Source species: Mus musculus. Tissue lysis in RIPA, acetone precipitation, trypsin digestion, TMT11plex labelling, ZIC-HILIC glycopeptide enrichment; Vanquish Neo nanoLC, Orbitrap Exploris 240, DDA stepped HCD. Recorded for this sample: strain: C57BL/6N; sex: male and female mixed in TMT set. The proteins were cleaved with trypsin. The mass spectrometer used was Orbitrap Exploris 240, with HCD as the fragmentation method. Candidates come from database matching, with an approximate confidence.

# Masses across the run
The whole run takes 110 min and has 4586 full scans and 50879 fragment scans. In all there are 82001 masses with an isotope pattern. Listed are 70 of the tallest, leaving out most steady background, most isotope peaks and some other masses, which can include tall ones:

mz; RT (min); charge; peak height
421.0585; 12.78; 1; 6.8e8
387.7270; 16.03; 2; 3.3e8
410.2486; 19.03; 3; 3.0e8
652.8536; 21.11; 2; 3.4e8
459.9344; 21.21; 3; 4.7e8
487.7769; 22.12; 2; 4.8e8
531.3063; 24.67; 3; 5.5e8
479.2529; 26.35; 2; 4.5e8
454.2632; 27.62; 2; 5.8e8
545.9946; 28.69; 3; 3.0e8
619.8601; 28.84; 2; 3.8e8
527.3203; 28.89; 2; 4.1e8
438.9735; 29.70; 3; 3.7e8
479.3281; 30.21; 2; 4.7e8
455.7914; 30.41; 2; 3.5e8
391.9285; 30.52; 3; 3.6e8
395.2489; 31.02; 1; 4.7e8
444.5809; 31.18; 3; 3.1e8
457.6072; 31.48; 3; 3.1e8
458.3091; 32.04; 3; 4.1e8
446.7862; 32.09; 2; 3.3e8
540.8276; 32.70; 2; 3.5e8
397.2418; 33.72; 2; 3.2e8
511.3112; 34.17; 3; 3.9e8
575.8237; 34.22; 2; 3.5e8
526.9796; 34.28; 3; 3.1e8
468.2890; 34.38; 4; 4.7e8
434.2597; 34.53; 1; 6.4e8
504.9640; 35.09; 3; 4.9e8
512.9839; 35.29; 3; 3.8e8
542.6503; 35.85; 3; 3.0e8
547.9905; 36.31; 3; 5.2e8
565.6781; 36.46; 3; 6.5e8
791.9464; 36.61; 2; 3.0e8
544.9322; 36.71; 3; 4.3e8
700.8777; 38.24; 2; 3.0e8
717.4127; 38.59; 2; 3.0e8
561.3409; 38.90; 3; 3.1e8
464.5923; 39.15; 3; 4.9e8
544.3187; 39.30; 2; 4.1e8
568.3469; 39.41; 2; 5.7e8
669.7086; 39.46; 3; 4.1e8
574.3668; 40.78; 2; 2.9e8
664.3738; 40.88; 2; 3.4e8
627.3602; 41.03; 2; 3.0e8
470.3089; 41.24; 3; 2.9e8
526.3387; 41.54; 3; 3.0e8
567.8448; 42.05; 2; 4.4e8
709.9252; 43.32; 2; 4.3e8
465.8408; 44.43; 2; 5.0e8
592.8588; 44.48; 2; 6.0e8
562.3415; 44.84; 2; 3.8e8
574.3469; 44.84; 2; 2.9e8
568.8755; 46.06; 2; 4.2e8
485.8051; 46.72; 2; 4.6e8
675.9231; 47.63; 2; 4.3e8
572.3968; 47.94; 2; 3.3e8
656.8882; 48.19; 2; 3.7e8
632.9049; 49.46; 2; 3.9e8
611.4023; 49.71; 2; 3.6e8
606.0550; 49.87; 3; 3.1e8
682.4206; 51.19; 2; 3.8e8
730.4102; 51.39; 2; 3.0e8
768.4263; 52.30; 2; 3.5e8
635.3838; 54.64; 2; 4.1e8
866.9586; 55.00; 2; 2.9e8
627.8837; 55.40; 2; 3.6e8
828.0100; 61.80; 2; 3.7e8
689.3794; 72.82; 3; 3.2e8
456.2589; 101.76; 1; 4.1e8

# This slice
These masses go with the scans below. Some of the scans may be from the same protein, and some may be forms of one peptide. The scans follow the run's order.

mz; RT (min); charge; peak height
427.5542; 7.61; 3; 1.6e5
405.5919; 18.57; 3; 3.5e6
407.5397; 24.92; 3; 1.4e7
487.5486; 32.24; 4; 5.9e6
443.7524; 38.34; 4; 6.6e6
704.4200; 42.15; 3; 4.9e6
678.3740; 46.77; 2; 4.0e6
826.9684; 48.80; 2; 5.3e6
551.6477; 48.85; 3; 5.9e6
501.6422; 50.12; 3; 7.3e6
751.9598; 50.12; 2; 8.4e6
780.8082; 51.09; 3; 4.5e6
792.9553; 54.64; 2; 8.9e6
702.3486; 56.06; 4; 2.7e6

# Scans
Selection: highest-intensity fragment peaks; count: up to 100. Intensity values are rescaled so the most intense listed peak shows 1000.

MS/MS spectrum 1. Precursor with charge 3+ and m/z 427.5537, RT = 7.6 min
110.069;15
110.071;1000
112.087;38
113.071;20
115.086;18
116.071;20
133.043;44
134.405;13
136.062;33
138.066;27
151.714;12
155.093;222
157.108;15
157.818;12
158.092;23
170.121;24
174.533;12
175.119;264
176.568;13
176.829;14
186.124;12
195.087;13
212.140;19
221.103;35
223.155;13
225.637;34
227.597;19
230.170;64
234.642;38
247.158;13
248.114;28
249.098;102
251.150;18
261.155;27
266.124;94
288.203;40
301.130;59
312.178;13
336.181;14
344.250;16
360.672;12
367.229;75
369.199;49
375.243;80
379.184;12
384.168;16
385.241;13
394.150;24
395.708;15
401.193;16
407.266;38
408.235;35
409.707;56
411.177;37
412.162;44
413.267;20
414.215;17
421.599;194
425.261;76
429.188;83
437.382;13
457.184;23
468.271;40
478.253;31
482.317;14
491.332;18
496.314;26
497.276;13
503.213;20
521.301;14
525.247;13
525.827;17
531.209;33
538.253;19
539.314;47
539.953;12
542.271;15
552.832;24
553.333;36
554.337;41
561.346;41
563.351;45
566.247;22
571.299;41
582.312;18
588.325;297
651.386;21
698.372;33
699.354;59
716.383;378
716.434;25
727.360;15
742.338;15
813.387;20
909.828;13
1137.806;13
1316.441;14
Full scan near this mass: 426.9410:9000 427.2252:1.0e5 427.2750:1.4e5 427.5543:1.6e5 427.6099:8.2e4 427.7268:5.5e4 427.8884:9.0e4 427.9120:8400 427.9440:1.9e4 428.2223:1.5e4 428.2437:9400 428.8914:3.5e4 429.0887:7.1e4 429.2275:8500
Best match: (tmt)-HTAC(cam)NVGHR
Match probability: 99%
Fragment ions: 110.071 immonium H | 112.087 immonium R-NH3 | 133.043 immonium C(cam) | 157.108 y1-H2O | 158.092 y1-NH3 | 175.119 y1 | 225.637 b2-H2O++ | 230.170 intact tag | 234.642 b2++ | 261.155 b3-H2O++ | 312.178 y2 | 367.229 b1 | 369.199 y3 | 468.271 b2 | 521.301 b3-H2O | 539.314 b3 | 582.312 y5 | 742.338 y6 | 813.387 b5

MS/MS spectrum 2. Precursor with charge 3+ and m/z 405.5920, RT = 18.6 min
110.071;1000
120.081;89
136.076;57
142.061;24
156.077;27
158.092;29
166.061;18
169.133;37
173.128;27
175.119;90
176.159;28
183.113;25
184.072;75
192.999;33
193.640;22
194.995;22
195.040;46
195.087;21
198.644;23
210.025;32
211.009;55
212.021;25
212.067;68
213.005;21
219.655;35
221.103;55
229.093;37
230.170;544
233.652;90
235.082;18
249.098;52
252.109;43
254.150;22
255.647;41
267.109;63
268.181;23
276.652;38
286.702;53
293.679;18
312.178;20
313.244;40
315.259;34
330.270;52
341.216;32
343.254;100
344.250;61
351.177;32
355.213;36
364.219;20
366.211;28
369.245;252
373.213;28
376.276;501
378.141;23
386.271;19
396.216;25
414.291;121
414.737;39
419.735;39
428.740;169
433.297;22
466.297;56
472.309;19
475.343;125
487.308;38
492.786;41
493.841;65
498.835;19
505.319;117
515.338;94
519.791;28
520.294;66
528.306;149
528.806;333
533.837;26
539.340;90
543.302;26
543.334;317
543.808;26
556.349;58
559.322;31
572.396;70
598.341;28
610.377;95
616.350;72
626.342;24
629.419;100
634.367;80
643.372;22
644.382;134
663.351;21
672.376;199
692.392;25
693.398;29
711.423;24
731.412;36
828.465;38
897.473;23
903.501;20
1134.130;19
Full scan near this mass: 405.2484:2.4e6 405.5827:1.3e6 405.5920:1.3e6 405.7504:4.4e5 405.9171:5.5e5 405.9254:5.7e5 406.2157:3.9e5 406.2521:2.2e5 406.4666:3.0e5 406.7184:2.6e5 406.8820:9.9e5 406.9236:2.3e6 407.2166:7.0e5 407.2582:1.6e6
Best match: NNK(tmt)GPVK(tmt)
Match probability: 70%
Competing matches: other (30%)
Fragment ions: 212.067 b2-NH3 | 229.093 b2 | 230.170 intact tag | 286.702 y3++ | 293.679 b3++ | 376.276 y1 | 475.343 y2 | 493.841 y5++ | 572.396 y3 | 626.342 b4-NH3 | 629.419 y4 | 643.372 b4

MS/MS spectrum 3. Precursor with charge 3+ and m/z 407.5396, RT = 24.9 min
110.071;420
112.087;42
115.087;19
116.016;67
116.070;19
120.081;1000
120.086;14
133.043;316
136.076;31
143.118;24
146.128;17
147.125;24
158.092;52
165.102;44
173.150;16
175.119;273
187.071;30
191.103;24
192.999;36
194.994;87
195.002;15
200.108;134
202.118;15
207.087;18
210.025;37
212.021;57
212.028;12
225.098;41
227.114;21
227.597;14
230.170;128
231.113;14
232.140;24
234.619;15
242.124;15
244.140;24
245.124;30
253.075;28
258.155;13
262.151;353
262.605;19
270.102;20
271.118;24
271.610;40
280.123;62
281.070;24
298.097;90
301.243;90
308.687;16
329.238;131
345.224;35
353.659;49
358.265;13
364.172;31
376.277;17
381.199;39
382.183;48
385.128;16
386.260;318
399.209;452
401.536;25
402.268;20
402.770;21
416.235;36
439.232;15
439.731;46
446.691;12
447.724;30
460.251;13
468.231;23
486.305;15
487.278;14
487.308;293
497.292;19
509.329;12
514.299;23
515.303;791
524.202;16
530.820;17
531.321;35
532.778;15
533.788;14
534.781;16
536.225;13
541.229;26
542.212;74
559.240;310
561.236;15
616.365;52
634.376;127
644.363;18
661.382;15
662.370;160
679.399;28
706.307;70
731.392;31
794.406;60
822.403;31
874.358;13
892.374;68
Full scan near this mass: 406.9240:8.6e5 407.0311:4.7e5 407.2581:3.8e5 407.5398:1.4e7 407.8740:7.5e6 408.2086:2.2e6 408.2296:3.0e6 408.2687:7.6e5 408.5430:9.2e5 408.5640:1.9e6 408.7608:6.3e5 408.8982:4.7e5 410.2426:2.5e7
Best match: (tmt)-VGEFC(cam)HSR
Match probability: 99%
Fragment ions: 110.071 immonium H | 112.087 immonium R-NH3 | 120.081 immonium F | 133.043 immonium C(cam) | 158.092 y1-NH3 | 175.119 y1 | 187.071 internal GE | 191.103 y3-H2O++ | 200.108 y3++ | 207.087 internal HS-H2O | 225.098 internal HS | 230.170 intact tag | 244.140 y2-H2O | 245.124 y2-NH3 | 262.151 y2 | 270.102 internal C(cam)H-CO | 271.118 y4-H2O++ | 271.610 y4-NH3++ | 280.123 y4++ | 298.097 internal C(cam)H | 301.243 a1 | 329.238 b1 | 353.659 y5++ | 358.265 a2 | 381.199 y3-H2O | 382.183 y3-NH3 | 385.128 internal C(cam)HS | 386.260 b2 | 399.209 y3 | 401.536 parent-H2O+++ | 446.691 y7++ | 487.308 a3 | 497.292 b3-H2O | 515.303 b3 | 541.229 y4-H2O | 542.212 y4-NH3 | 559.240 y4 | 634.376 a4 | 644.363 b4-H2O | 662.370 b4 | 706.307 y5 | 794.406 a5 | 822.403 b5 | 874.358 y7-H2O | 892.374 y7

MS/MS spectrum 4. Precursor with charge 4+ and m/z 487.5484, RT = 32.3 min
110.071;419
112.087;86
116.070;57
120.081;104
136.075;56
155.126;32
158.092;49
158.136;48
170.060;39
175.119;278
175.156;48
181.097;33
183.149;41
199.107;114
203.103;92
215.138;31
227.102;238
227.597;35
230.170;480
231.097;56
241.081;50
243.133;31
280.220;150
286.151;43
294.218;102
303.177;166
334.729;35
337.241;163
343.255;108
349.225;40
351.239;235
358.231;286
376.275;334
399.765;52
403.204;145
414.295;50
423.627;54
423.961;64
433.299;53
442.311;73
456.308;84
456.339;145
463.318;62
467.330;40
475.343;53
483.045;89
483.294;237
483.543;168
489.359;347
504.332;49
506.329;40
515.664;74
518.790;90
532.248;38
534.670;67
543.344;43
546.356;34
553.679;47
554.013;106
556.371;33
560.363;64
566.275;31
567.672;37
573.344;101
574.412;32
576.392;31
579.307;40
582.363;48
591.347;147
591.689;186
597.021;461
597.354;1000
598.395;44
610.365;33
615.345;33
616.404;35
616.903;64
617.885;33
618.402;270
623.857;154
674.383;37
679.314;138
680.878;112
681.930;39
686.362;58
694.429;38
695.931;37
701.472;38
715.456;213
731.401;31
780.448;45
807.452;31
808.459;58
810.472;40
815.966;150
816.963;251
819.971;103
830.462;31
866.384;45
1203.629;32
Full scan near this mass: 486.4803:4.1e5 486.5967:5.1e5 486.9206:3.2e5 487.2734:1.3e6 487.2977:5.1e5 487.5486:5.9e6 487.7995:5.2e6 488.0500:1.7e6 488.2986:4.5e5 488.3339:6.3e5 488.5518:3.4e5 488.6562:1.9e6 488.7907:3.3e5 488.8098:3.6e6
Best match: (tmt)-K(tmt)NPIK(tmt)FEGGNR
Match probability: 99%
Fragment ions: 112.087 immonium R-NH3 | 120.081 immonium F | 158.092 y1-NH3 | 175.119 y1 | 230.170 intact tag | 294.218 b1++ | 351.239 b2++ | 399.765 b3++ | 403.204 y4 | 423.627 b5+++ | 423.961 b5+++ iso1 | 456.308 b4++ | 483.045 parent-H2O++++ | 483.294 parent-NH3++++ | 483.543 parent-NH3++++ iso1 | 515.664 b7+++ | 518.790 y7++ | 532.248 y5 | 534.670 b8+++ | 553.679 b9+++ | 591.689 b10+++ | 615.345 y9-NH3++ | 623.857 y9++ | 679.314 y6 | 680.878 y10++ | 701.472 b2

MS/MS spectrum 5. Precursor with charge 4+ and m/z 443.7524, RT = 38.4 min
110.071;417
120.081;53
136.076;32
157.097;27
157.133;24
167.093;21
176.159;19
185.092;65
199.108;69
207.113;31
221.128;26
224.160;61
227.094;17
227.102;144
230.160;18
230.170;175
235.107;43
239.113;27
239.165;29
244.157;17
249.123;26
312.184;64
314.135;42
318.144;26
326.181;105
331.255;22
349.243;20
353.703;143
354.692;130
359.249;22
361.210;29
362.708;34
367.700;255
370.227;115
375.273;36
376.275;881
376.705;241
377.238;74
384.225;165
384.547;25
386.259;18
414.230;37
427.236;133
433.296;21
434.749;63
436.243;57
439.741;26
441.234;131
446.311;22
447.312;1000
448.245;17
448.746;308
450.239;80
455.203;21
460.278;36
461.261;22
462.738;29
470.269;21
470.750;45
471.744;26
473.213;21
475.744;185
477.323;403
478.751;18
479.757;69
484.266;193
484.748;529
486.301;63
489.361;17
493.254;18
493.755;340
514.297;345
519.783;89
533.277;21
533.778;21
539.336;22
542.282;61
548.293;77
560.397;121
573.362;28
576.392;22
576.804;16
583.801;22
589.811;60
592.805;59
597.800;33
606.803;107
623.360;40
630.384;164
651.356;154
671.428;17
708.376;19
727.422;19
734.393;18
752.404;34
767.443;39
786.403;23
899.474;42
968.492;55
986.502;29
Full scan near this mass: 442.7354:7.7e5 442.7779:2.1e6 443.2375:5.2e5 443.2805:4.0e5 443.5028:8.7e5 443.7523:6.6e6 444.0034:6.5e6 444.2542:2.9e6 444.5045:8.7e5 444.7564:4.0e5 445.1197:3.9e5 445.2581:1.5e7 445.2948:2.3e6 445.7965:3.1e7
Best match: (tmt)-FHHTFSPEIAK(tmt)
Match probability: 99%
Fragment ions: 110.071 immonium H | 120.081 immonium F | 157.097 internal SP-CO | 185.092 internal SP | 199.108 internal PE-CO | 207.113 internal FS-CO | 221.128 internal TF-CO | 224.160 y2++ | 227.102 internal PE | 230.170 intact tag | 235.107 internal FS | 239.113 internal HT | 249.123 internal TF | 314.135 internal SPE | 326.181 b3++ | 349.243 a1 | 359.249 y1-NH3 | 367.700 b4-H2O++ | 376.275 y1 | 376.705 b4++ | 377.238 b1 | 441.234 b5-H2O++ | 447.312 y2 | 450.239 b5++ | 473.213 internal HTFS | 484.748 b6-H2O++ | 486.301 a2 | 493.755 b6++ | 514.297 b2 | 533.277 b7-H2O++ | 533.778 b7-H2O++ iso1 | 542.282 b7++ | 560.397 y3 | 597.800 b8-H2O++ | 606.803 b8++ | 623.360 a3 | 651.356 b3 | 671.428 y4-H2O | 734.393 b4-H2O | 752.404 b4 | 899.474 b5 | 968.492 b6-H2O | 986.502 b6

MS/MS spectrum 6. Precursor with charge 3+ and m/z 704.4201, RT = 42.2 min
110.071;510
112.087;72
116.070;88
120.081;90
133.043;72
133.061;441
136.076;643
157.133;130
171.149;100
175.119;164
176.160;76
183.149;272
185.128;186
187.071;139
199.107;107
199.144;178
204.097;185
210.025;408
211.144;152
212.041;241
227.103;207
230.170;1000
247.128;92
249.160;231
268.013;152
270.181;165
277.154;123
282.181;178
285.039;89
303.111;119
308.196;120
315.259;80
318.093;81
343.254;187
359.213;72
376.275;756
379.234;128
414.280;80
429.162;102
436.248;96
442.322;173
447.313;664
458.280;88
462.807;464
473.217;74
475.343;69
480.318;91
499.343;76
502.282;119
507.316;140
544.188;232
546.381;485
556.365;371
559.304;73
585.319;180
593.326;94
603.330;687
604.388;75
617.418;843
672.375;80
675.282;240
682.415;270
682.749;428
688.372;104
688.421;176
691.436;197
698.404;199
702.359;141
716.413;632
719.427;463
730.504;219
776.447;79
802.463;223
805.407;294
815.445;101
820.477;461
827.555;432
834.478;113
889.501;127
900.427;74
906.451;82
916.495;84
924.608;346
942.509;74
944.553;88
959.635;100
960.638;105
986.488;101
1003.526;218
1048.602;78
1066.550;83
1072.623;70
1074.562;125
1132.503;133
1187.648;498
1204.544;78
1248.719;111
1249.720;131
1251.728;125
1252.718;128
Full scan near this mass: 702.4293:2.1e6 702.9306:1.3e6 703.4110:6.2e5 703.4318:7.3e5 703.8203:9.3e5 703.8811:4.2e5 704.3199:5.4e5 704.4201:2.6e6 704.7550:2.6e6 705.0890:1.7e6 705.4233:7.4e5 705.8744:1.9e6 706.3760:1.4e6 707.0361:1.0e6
Best match: IASTLK(tmt)DNDPPIAVAK(tmt)
Match probability: 99%
Fragment ions: 157.133 a2 | 185.128 b2 | 230.170 intact tag | 282.181 internal PIA | 308.196 internal PPI | 376.275 y1 | 379.234 internal PPIA | 414.280 y6++ | 447.313 y2 | 462.807 y7++ | 546.381 y3 | 585.319 b9-H2O++ | 617.418 y4 | 702.359 internal K(tmt)DND | 730.504 y5 | 827.555 y6 | 924.608 y7 | 1072.623 b8 | 1187.648 b9

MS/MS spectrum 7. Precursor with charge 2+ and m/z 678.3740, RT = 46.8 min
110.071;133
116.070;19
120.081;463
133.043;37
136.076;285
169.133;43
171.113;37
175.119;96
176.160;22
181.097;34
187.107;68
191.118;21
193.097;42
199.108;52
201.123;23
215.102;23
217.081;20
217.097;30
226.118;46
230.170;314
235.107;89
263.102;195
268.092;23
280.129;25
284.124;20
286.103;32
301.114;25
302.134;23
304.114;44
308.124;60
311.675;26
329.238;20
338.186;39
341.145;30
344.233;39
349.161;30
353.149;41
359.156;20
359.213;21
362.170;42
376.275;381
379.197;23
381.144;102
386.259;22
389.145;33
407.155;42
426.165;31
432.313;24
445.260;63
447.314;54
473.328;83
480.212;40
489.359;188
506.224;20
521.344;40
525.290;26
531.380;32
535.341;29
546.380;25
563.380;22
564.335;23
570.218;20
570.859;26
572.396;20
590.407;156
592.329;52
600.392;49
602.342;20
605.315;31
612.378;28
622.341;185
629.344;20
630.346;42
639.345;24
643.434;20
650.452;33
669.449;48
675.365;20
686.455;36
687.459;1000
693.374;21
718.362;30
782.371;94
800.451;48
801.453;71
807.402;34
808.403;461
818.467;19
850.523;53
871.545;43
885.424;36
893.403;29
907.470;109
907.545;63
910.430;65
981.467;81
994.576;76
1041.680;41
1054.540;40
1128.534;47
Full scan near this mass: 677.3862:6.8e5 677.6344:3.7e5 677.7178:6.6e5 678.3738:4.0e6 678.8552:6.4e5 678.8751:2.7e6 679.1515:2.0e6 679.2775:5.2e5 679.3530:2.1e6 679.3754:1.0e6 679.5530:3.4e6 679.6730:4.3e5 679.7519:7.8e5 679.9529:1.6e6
Best match: FDVSGYPTIK(tmt)
Match probability: 50%
Competing matches: FDVSGYPTLK(tmt) (50%)
Mass alone cannot separate the I and L versions.
Fragment ions for the leading candidate: 120.081 immonium F | 136.076 immonium Y | 171.113 internal PT-CO | 181.097 internal PT-H2O | 187.107 internal VS | 199.108 internal PT | 215.102 internal DV | 230.170 intact tag | 235.107 a2 | 263.102 b2 | 284.124 internal DVS-H2O | 302.134 internal DVS | 308.124 internal SGY | 359.156 internal DVSG | 362.170 b3 | 376.275 y1 | 489.359 y2 | 506.224 b5 | 572.396 y3-H2O | 590.407 y3 | 669.449 y4-H2O | 687.459 y4 | 850.523 y5 | 907.545 y6 | 994.576 y7

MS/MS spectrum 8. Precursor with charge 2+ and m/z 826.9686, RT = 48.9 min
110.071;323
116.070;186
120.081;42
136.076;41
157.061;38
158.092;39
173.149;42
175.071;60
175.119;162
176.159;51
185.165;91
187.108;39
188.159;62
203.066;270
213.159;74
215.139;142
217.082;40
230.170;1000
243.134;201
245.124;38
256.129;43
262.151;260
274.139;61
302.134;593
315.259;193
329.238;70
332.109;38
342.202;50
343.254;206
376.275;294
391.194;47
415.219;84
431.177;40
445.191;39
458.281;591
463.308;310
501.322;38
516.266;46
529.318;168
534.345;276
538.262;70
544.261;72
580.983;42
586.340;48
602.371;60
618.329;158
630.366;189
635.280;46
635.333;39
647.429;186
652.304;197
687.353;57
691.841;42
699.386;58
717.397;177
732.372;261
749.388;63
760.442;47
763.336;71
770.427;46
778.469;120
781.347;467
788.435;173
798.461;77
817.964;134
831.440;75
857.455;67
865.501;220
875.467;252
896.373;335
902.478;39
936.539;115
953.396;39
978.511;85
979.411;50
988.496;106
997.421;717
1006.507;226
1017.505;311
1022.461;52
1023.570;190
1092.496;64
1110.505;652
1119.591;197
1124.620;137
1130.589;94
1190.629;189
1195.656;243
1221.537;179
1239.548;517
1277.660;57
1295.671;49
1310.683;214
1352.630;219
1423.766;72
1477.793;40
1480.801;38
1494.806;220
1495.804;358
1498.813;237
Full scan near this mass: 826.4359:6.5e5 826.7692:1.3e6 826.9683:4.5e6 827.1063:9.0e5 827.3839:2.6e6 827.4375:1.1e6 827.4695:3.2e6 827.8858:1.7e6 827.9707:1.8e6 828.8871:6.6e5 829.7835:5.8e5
Best match: (tmt)-IDATSASMLASK(tmt)
Match probability: 99%
Fragment ions: 230.170 intact tag | 315.259 a1 | 343.254 b1 | 376.275 y1 | 458.281 b2 | 463.308 y2 | 501.322 a3 | 529.318 b3 | 534.345 y3 | 602.371 a4 | 630.366 b4 | 647.429 y4 | 699.386 b5-H2O | 717.397 b5 | 760.442 a6 | 770.427 b6-H2O | 778.469 y5 | 788.435 b6 | 817.964 parent-H2O++ | 857.455 b7-H2O | 865.501 y6 | 875.467 b7 | 936.539 y7 | 978.511 a8 | 988.496 b8-H2O | 1006.507 b8 | 1023.570 y8 | 1119.591 b9 | 1124.620 y9 | 1190.629 b10 | 1195.656 y10 | 1277.660 b11 | 1310.683 y11

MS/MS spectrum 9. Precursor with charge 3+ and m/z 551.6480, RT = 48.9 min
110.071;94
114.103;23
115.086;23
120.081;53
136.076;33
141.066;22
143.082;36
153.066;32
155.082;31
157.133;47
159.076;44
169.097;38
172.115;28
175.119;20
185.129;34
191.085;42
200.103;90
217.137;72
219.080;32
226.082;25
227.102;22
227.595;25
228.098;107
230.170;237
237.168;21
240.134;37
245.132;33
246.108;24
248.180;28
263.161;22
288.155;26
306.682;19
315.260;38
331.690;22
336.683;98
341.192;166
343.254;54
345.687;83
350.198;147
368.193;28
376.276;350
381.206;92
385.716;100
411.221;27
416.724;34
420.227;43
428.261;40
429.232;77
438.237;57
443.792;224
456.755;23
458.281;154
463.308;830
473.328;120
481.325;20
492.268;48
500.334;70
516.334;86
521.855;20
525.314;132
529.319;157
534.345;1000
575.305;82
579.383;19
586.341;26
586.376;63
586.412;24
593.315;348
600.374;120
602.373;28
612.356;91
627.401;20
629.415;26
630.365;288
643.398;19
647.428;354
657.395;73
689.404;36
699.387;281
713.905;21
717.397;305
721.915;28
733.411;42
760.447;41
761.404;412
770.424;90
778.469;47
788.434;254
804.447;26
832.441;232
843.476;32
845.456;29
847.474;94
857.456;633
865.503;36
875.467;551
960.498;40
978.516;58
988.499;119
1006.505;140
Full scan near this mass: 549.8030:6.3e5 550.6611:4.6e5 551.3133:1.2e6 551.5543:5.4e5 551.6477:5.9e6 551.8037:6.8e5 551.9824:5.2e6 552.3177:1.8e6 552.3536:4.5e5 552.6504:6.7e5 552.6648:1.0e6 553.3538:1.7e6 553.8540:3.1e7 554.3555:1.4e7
The same neutral mass as scan 8, at another charge and at about the same time. Shared peaks include scan 8's b7, b8, y1, y2, y3, y4, y5 and y6.
Best match: (tmt)-IDATSASMLASK(tmt)
Match probability: 99%
Fragment ions: 141.066 internal SA-H2O | 157.133 internal LA-CO | 159.076 internal SA | 185.129 internal LA | 191.085 internal SM-CO | 217.137 internal ML-CO | 219.080 internal SM | 228.098 internal SAS-H2O | 230.170 intact tag | 245.132 internal ML | 246.108 internal SAS | 315.260 a1 | 343.254 b1 | 376.276 y1 | 458.281 b2 | 463.308 y2 | 516.334 y3-H2O | 529.319 b3 | 534.345 y3 | 602.373 a4 | 612.356 b4-H2O | 629.415 y4-H2O | 630.365 b4 | 647.428 y4 | 689.404 a5 | 699.387 b5-H2O | 717.397 b5 | 770.424 b6-H2O | 778.469 y5 | 788.434 b6 | 847.474 a7 | 857.456 b7-H2O | 865.503 y6 | 875.467 b7 | 978.516 a8 | 988.499 b8-H2O | 1006.505 b8

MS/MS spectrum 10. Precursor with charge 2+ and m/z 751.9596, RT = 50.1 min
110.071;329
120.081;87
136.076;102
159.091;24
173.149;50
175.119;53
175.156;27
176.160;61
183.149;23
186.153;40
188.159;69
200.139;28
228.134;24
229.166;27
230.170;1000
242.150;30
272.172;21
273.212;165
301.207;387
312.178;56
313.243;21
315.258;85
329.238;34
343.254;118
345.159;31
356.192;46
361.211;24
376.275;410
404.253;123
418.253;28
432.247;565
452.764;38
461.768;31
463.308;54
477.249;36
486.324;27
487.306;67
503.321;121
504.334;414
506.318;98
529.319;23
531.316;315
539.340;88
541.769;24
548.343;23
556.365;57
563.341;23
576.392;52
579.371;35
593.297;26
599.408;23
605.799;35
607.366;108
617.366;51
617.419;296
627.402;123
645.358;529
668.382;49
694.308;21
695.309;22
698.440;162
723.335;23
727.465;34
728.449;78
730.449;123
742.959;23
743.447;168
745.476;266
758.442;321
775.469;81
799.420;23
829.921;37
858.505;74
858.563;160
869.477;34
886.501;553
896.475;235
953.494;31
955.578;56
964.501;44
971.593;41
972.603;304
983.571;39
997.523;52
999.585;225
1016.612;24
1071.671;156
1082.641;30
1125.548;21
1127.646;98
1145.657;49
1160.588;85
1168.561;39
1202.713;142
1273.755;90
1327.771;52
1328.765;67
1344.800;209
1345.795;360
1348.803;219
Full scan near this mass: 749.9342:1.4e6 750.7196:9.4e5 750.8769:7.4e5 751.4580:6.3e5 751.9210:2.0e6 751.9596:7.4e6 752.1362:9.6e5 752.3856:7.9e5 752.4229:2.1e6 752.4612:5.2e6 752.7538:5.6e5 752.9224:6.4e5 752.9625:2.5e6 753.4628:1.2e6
Best match: (tmt)-AMVNLQIQK(tmt)
Match probability: 99%
Fragment ions: 200.139 internal NL-CO | 228.134 internal NL | 230.170 intact tag | 242.150 internal LQ | 273.212 a1 | 301.207 b1 | 345.159 internal MVN | 356.192 internal NLQ | 376.275 y1 | 404.253 a2 | 432.247 b2 | 486.324 y2-H2O | 487.306 y2-NH3 | 503.321 a3 | 504.334 y2 | 531.316 b3 | 599.408 y3-H2O | 617.366 a4 | 617.419 y3 | 645.358 b4 | 727.465 y4-H2O | 728.449 y4-NH3 | 730.449 a5 | 742.959 parent-H2O++ | 743.447 parent-NH3++ | 745.476 y4 | 758.442 b5 | 858.505 a6 | 858.563 y5 | 869.477 b6-NH3 | 886.501 b6 | 955.578 y6-NH3 | 971.593 a7 | 972.603 y6 | 999.585 b7 | 1071.671 y7 | 1127.646 b8 | 1202.713 y8

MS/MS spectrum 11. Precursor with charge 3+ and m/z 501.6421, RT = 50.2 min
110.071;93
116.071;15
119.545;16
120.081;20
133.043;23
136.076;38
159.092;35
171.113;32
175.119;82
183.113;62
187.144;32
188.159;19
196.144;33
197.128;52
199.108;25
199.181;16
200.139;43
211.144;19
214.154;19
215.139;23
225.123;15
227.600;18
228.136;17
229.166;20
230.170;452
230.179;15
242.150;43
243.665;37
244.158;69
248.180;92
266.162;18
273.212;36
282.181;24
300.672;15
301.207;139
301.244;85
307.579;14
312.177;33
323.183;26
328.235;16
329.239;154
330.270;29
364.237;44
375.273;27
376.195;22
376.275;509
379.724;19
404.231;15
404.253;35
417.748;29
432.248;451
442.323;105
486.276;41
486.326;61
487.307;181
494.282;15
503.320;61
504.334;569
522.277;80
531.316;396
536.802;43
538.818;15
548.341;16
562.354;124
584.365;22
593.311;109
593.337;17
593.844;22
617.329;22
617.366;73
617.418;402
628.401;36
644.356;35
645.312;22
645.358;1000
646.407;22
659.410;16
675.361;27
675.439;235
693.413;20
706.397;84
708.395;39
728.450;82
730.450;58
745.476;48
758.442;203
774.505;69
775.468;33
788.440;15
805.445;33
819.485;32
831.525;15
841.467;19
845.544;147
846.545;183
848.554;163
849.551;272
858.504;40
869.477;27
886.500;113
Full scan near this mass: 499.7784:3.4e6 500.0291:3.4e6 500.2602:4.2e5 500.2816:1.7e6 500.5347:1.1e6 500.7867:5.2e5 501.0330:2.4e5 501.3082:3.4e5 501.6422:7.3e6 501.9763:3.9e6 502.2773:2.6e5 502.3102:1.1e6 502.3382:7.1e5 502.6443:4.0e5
The same neutral mass as scan 10, in a different charge state and at about the same time. The peaks in common include that scan's b3, b4, b5, b6, y1, y2, y3 and y4.
Best match: (tmt)-AMVNLQIQK(tmt)
Match probability: 99%
Fragment ions: 200.139 internal NL-CO | 214.154 internal LQ-CO | 228.136 internal NL | 230.170 intact tag | 242.150 internal LQ | 244.158 y2-NH3++ | 273.212 a1 | 301.207 b1 | 376.275 y1 | 404.253 a2 | 432.248 b2 | 486.326 y2-H2O | 487.307 y2-NH3 | 503.320 a3 | 504.334 y2 | 531.316 b3 | 617.366 a4 | 617.418 y3 | 645.358 b4 | 728.450 y4-NH3 | 730.450 a5 | 745.476 y4 | 758.442 b5 | 858.504 a6 | 869.477 b6-NH3 | 886.500 b6

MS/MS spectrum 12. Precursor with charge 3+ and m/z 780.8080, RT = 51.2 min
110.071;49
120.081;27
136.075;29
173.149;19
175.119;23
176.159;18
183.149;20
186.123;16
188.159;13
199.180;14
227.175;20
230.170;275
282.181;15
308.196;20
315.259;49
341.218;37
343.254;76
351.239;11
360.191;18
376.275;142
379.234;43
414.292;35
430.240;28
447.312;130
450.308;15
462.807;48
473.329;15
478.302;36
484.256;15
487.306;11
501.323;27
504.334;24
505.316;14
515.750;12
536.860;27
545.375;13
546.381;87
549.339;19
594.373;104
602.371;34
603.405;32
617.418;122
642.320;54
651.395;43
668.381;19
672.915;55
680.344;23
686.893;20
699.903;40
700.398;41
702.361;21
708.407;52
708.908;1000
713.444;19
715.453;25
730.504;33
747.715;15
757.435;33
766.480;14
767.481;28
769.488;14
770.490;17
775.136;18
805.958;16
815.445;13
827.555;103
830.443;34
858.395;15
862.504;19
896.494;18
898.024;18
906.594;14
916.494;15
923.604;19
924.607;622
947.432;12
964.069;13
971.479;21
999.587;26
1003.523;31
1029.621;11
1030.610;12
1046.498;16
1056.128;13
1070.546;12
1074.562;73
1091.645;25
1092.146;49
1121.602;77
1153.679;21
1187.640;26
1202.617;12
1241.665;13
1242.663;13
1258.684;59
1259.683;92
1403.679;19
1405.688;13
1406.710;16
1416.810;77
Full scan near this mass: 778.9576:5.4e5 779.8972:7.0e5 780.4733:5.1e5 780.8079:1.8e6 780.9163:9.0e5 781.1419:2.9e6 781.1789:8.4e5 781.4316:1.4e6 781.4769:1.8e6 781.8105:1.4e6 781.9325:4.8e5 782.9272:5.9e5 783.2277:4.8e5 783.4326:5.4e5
Compared with scan 6, this peptide measures about 229.16 Da heavier. Recurring here: that scan's y1, y2, y3, y4, y5, y6, y7 and y7++. Shifted by that mass: that scan's b2 to 414.292, b9 to 1416.810.
Best match: (tmt)-IASTLK(tmt)DNDPPIAVAK(tmt)
Match probability: 99%
Fragment ions: 230.170 intact tag | 282.181 internal PIA | 308.196 internal PPI | 315.259 a1 | 343.254 b1 | 376.275 y1 | 379.234 internal PPIA | 414.292 b2 | 447.312 y2 | 462.807 y7++ | 473.329 a3 | 478.302 internal PPIAV | 501.323 b3 | 536.860 b6++ | 546.381 y3 | 549.339 internal PPIAVA | 594.373 b7++ | 602.371 b4 | 617.418 y4 | 651.395 b8++ | 699.903 b9-H2O++ | 700.398 b9-NH3++ | 702.361 internal K(tmt)DND | 708.908 b9++ | 715.453 b5 | 730.504 y5 | 757.435 b10++ | 775.136 parent-NH3+++ | 805.958 b11++ | 827.555 y6 | 862.504 b12++ | 898.024 b13++ | 924.607 y7 | 964.069 y14++ | 999.587 y15++ | 1153.679 y9 | 1416.810 b9

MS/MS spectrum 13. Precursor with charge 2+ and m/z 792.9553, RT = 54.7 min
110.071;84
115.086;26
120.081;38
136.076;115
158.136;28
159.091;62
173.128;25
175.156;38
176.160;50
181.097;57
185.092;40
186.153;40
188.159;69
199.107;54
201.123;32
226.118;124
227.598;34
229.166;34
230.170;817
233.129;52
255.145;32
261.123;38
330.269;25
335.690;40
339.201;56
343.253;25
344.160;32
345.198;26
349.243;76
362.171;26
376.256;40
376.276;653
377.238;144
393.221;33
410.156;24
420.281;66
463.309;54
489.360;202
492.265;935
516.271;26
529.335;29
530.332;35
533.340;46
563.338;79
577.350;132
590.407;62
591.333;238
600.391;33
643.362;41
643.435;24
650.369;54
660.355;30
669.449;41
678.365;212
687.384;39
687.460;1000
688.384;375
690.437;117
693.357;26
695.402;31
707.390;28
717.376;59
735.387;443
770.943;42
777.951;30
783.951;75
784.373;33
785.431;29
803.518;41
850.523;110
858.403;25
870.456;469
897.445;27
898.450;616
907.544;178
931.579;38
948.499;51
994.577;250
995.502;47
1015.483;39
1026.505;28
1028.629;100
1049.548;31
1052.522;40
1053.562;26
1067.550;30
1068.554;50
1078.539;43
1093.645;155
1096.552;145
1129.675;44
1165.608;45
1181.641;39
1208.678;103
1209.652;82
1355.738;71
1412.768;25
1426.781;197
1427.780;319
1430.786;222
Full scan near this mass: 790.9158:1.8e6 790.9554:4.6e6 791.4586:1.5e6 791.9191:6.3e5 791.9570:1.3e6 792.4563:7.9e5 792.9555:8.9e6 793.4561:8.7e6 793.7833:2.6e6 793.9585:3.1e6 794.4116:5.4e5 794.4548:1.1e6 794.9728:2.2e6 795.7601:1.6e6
Best match: (tmt)-FDVSGYPTIK(tmt)
Match probability: 50%
Competing matches: (tmt)-FDVSGYPTLK(tmt) (50%)
Mass alone cannot separate the I and L versions.
Fragment ions for the leading candidate: 120.081 immonium F | 136.076 immonium Y | 181.097 internal PT-H2O | 199.107 internal PT | 230.170 intact tag | 233.129 internal YP-CO | 261.123 internal YP | 344.160 internal YPT-H2O | 349.243 a1 | 362.171 internal YPT | 376.276 y1 | 377.238 b1 | 489.360 y2 | 492.265 b2 | 563.338 a3 | 590.407 y3 | 591.333 b3 | 650.369 a4 | 660.355 b4-H2O | 669.449 y4-H2O | 678.365 b4 | 687.460 y4 | 707.390 a5 | 717.376 b5-H2O | 735.387 b5 | 783.951 parent-H2O++ | 850.523 y5 | 870.456 a6 | 898.450 b6 | 907.544 y6 | 994.577 y7 | 995.502 b7 | 1068.554 a8 | 1078.539 b8-H2O | 1093.645 y8 | 1096.552 b8 | 1208.678 y9

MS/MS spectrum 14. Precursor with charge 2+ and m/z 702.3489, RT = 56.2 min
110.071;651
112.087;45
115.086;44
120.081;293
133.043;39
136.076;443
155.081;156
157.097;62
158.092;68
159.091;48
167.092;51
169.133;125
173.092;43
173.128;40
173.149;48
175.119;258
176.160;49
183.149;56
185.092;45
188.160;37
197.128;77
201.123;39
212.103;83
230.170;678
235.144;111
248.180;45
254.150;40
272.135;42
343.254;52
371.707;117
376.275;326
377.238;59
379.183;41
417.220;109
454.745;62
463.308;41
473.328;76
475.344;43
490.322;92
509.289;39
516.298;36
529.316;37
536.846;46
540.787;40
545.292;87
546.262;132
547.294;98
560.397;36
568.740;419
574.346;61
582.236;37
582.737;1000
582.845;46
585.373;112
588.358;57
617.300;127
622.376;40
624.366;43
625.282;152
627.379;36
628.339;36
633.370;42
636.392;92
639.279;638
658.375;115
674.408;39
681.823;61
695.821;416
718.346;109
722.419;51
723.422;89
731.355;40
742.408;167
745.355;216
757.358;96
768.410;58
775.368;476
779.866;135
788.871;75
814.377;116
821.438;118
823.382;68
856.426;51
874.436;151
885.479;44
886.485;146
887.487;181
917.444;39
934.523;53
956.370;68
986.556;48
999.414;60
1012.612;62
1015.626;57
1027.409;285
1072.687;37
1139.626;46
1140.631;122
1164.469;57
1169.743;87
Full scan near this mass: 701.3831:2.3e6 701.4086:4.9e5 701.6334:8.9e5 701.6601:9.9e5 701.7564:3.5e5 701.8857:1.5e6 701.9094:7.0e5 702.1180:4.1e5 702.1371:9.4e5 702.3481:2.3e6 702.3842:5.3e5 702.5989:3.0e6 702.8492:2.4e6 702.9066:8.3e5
Best match: unassigned

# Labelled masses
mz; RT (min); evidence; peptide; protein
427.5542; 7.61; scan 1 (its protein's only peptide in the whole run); (tmt)-HTAC(cam)NVGHR; Cdkn2c (rests on one peptide)
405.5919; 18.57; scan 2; NNK(tmt)GPVK(tmt) (uncertain); Pdia4, if the peptide is right
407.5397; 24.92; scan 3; (tmt)-VGEFC(cam)HSR; Uba1
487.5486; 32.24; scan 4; (tmt)-K(tmt)NPIK(tmt)FEGGNR; Pdia4
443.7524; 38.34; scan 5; (tmt)-FHHTFSPEIAK(tmt); Pdia4
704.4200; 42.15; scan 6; IASTLK(tmt)DNDPPIAVAK(tmt); Pdia4
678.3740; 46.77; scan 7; FDVSGYPTIK(tmt) (I or L uncertain); Pdia4
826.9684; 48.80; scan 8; (tmt)-IDATSASMLASK(tmt); Pdia4
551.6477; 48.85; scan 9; (tmt)-IDATSASMLASK(tmt); Pdia4
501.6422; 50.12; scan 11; (tmt)-AMVNLQIQK(tmt); Cisd1
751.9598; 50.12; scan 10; (tmt)-AMVNLQIQK(tmt); Cisd1
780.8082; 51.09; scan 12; (tmt)-IASTLK(tmt)DNDPPIAVAK(tmt); Pdia4
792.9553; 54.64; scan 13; (tmt)-FDVSGYPTIK(tmt) (I or L uncertain); Pdia4
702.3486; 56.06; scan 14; no label; -

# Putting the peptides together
- Scans 4, 5, 6, 7, 8, 9, 12 and 13: 5 peptides of Protein disulfide-isomerase A4 (Pdia4, P08003). These scans cover residues 97-134, 329-339 and 605-615 of its 638 residues. Scan 2 may belong here too.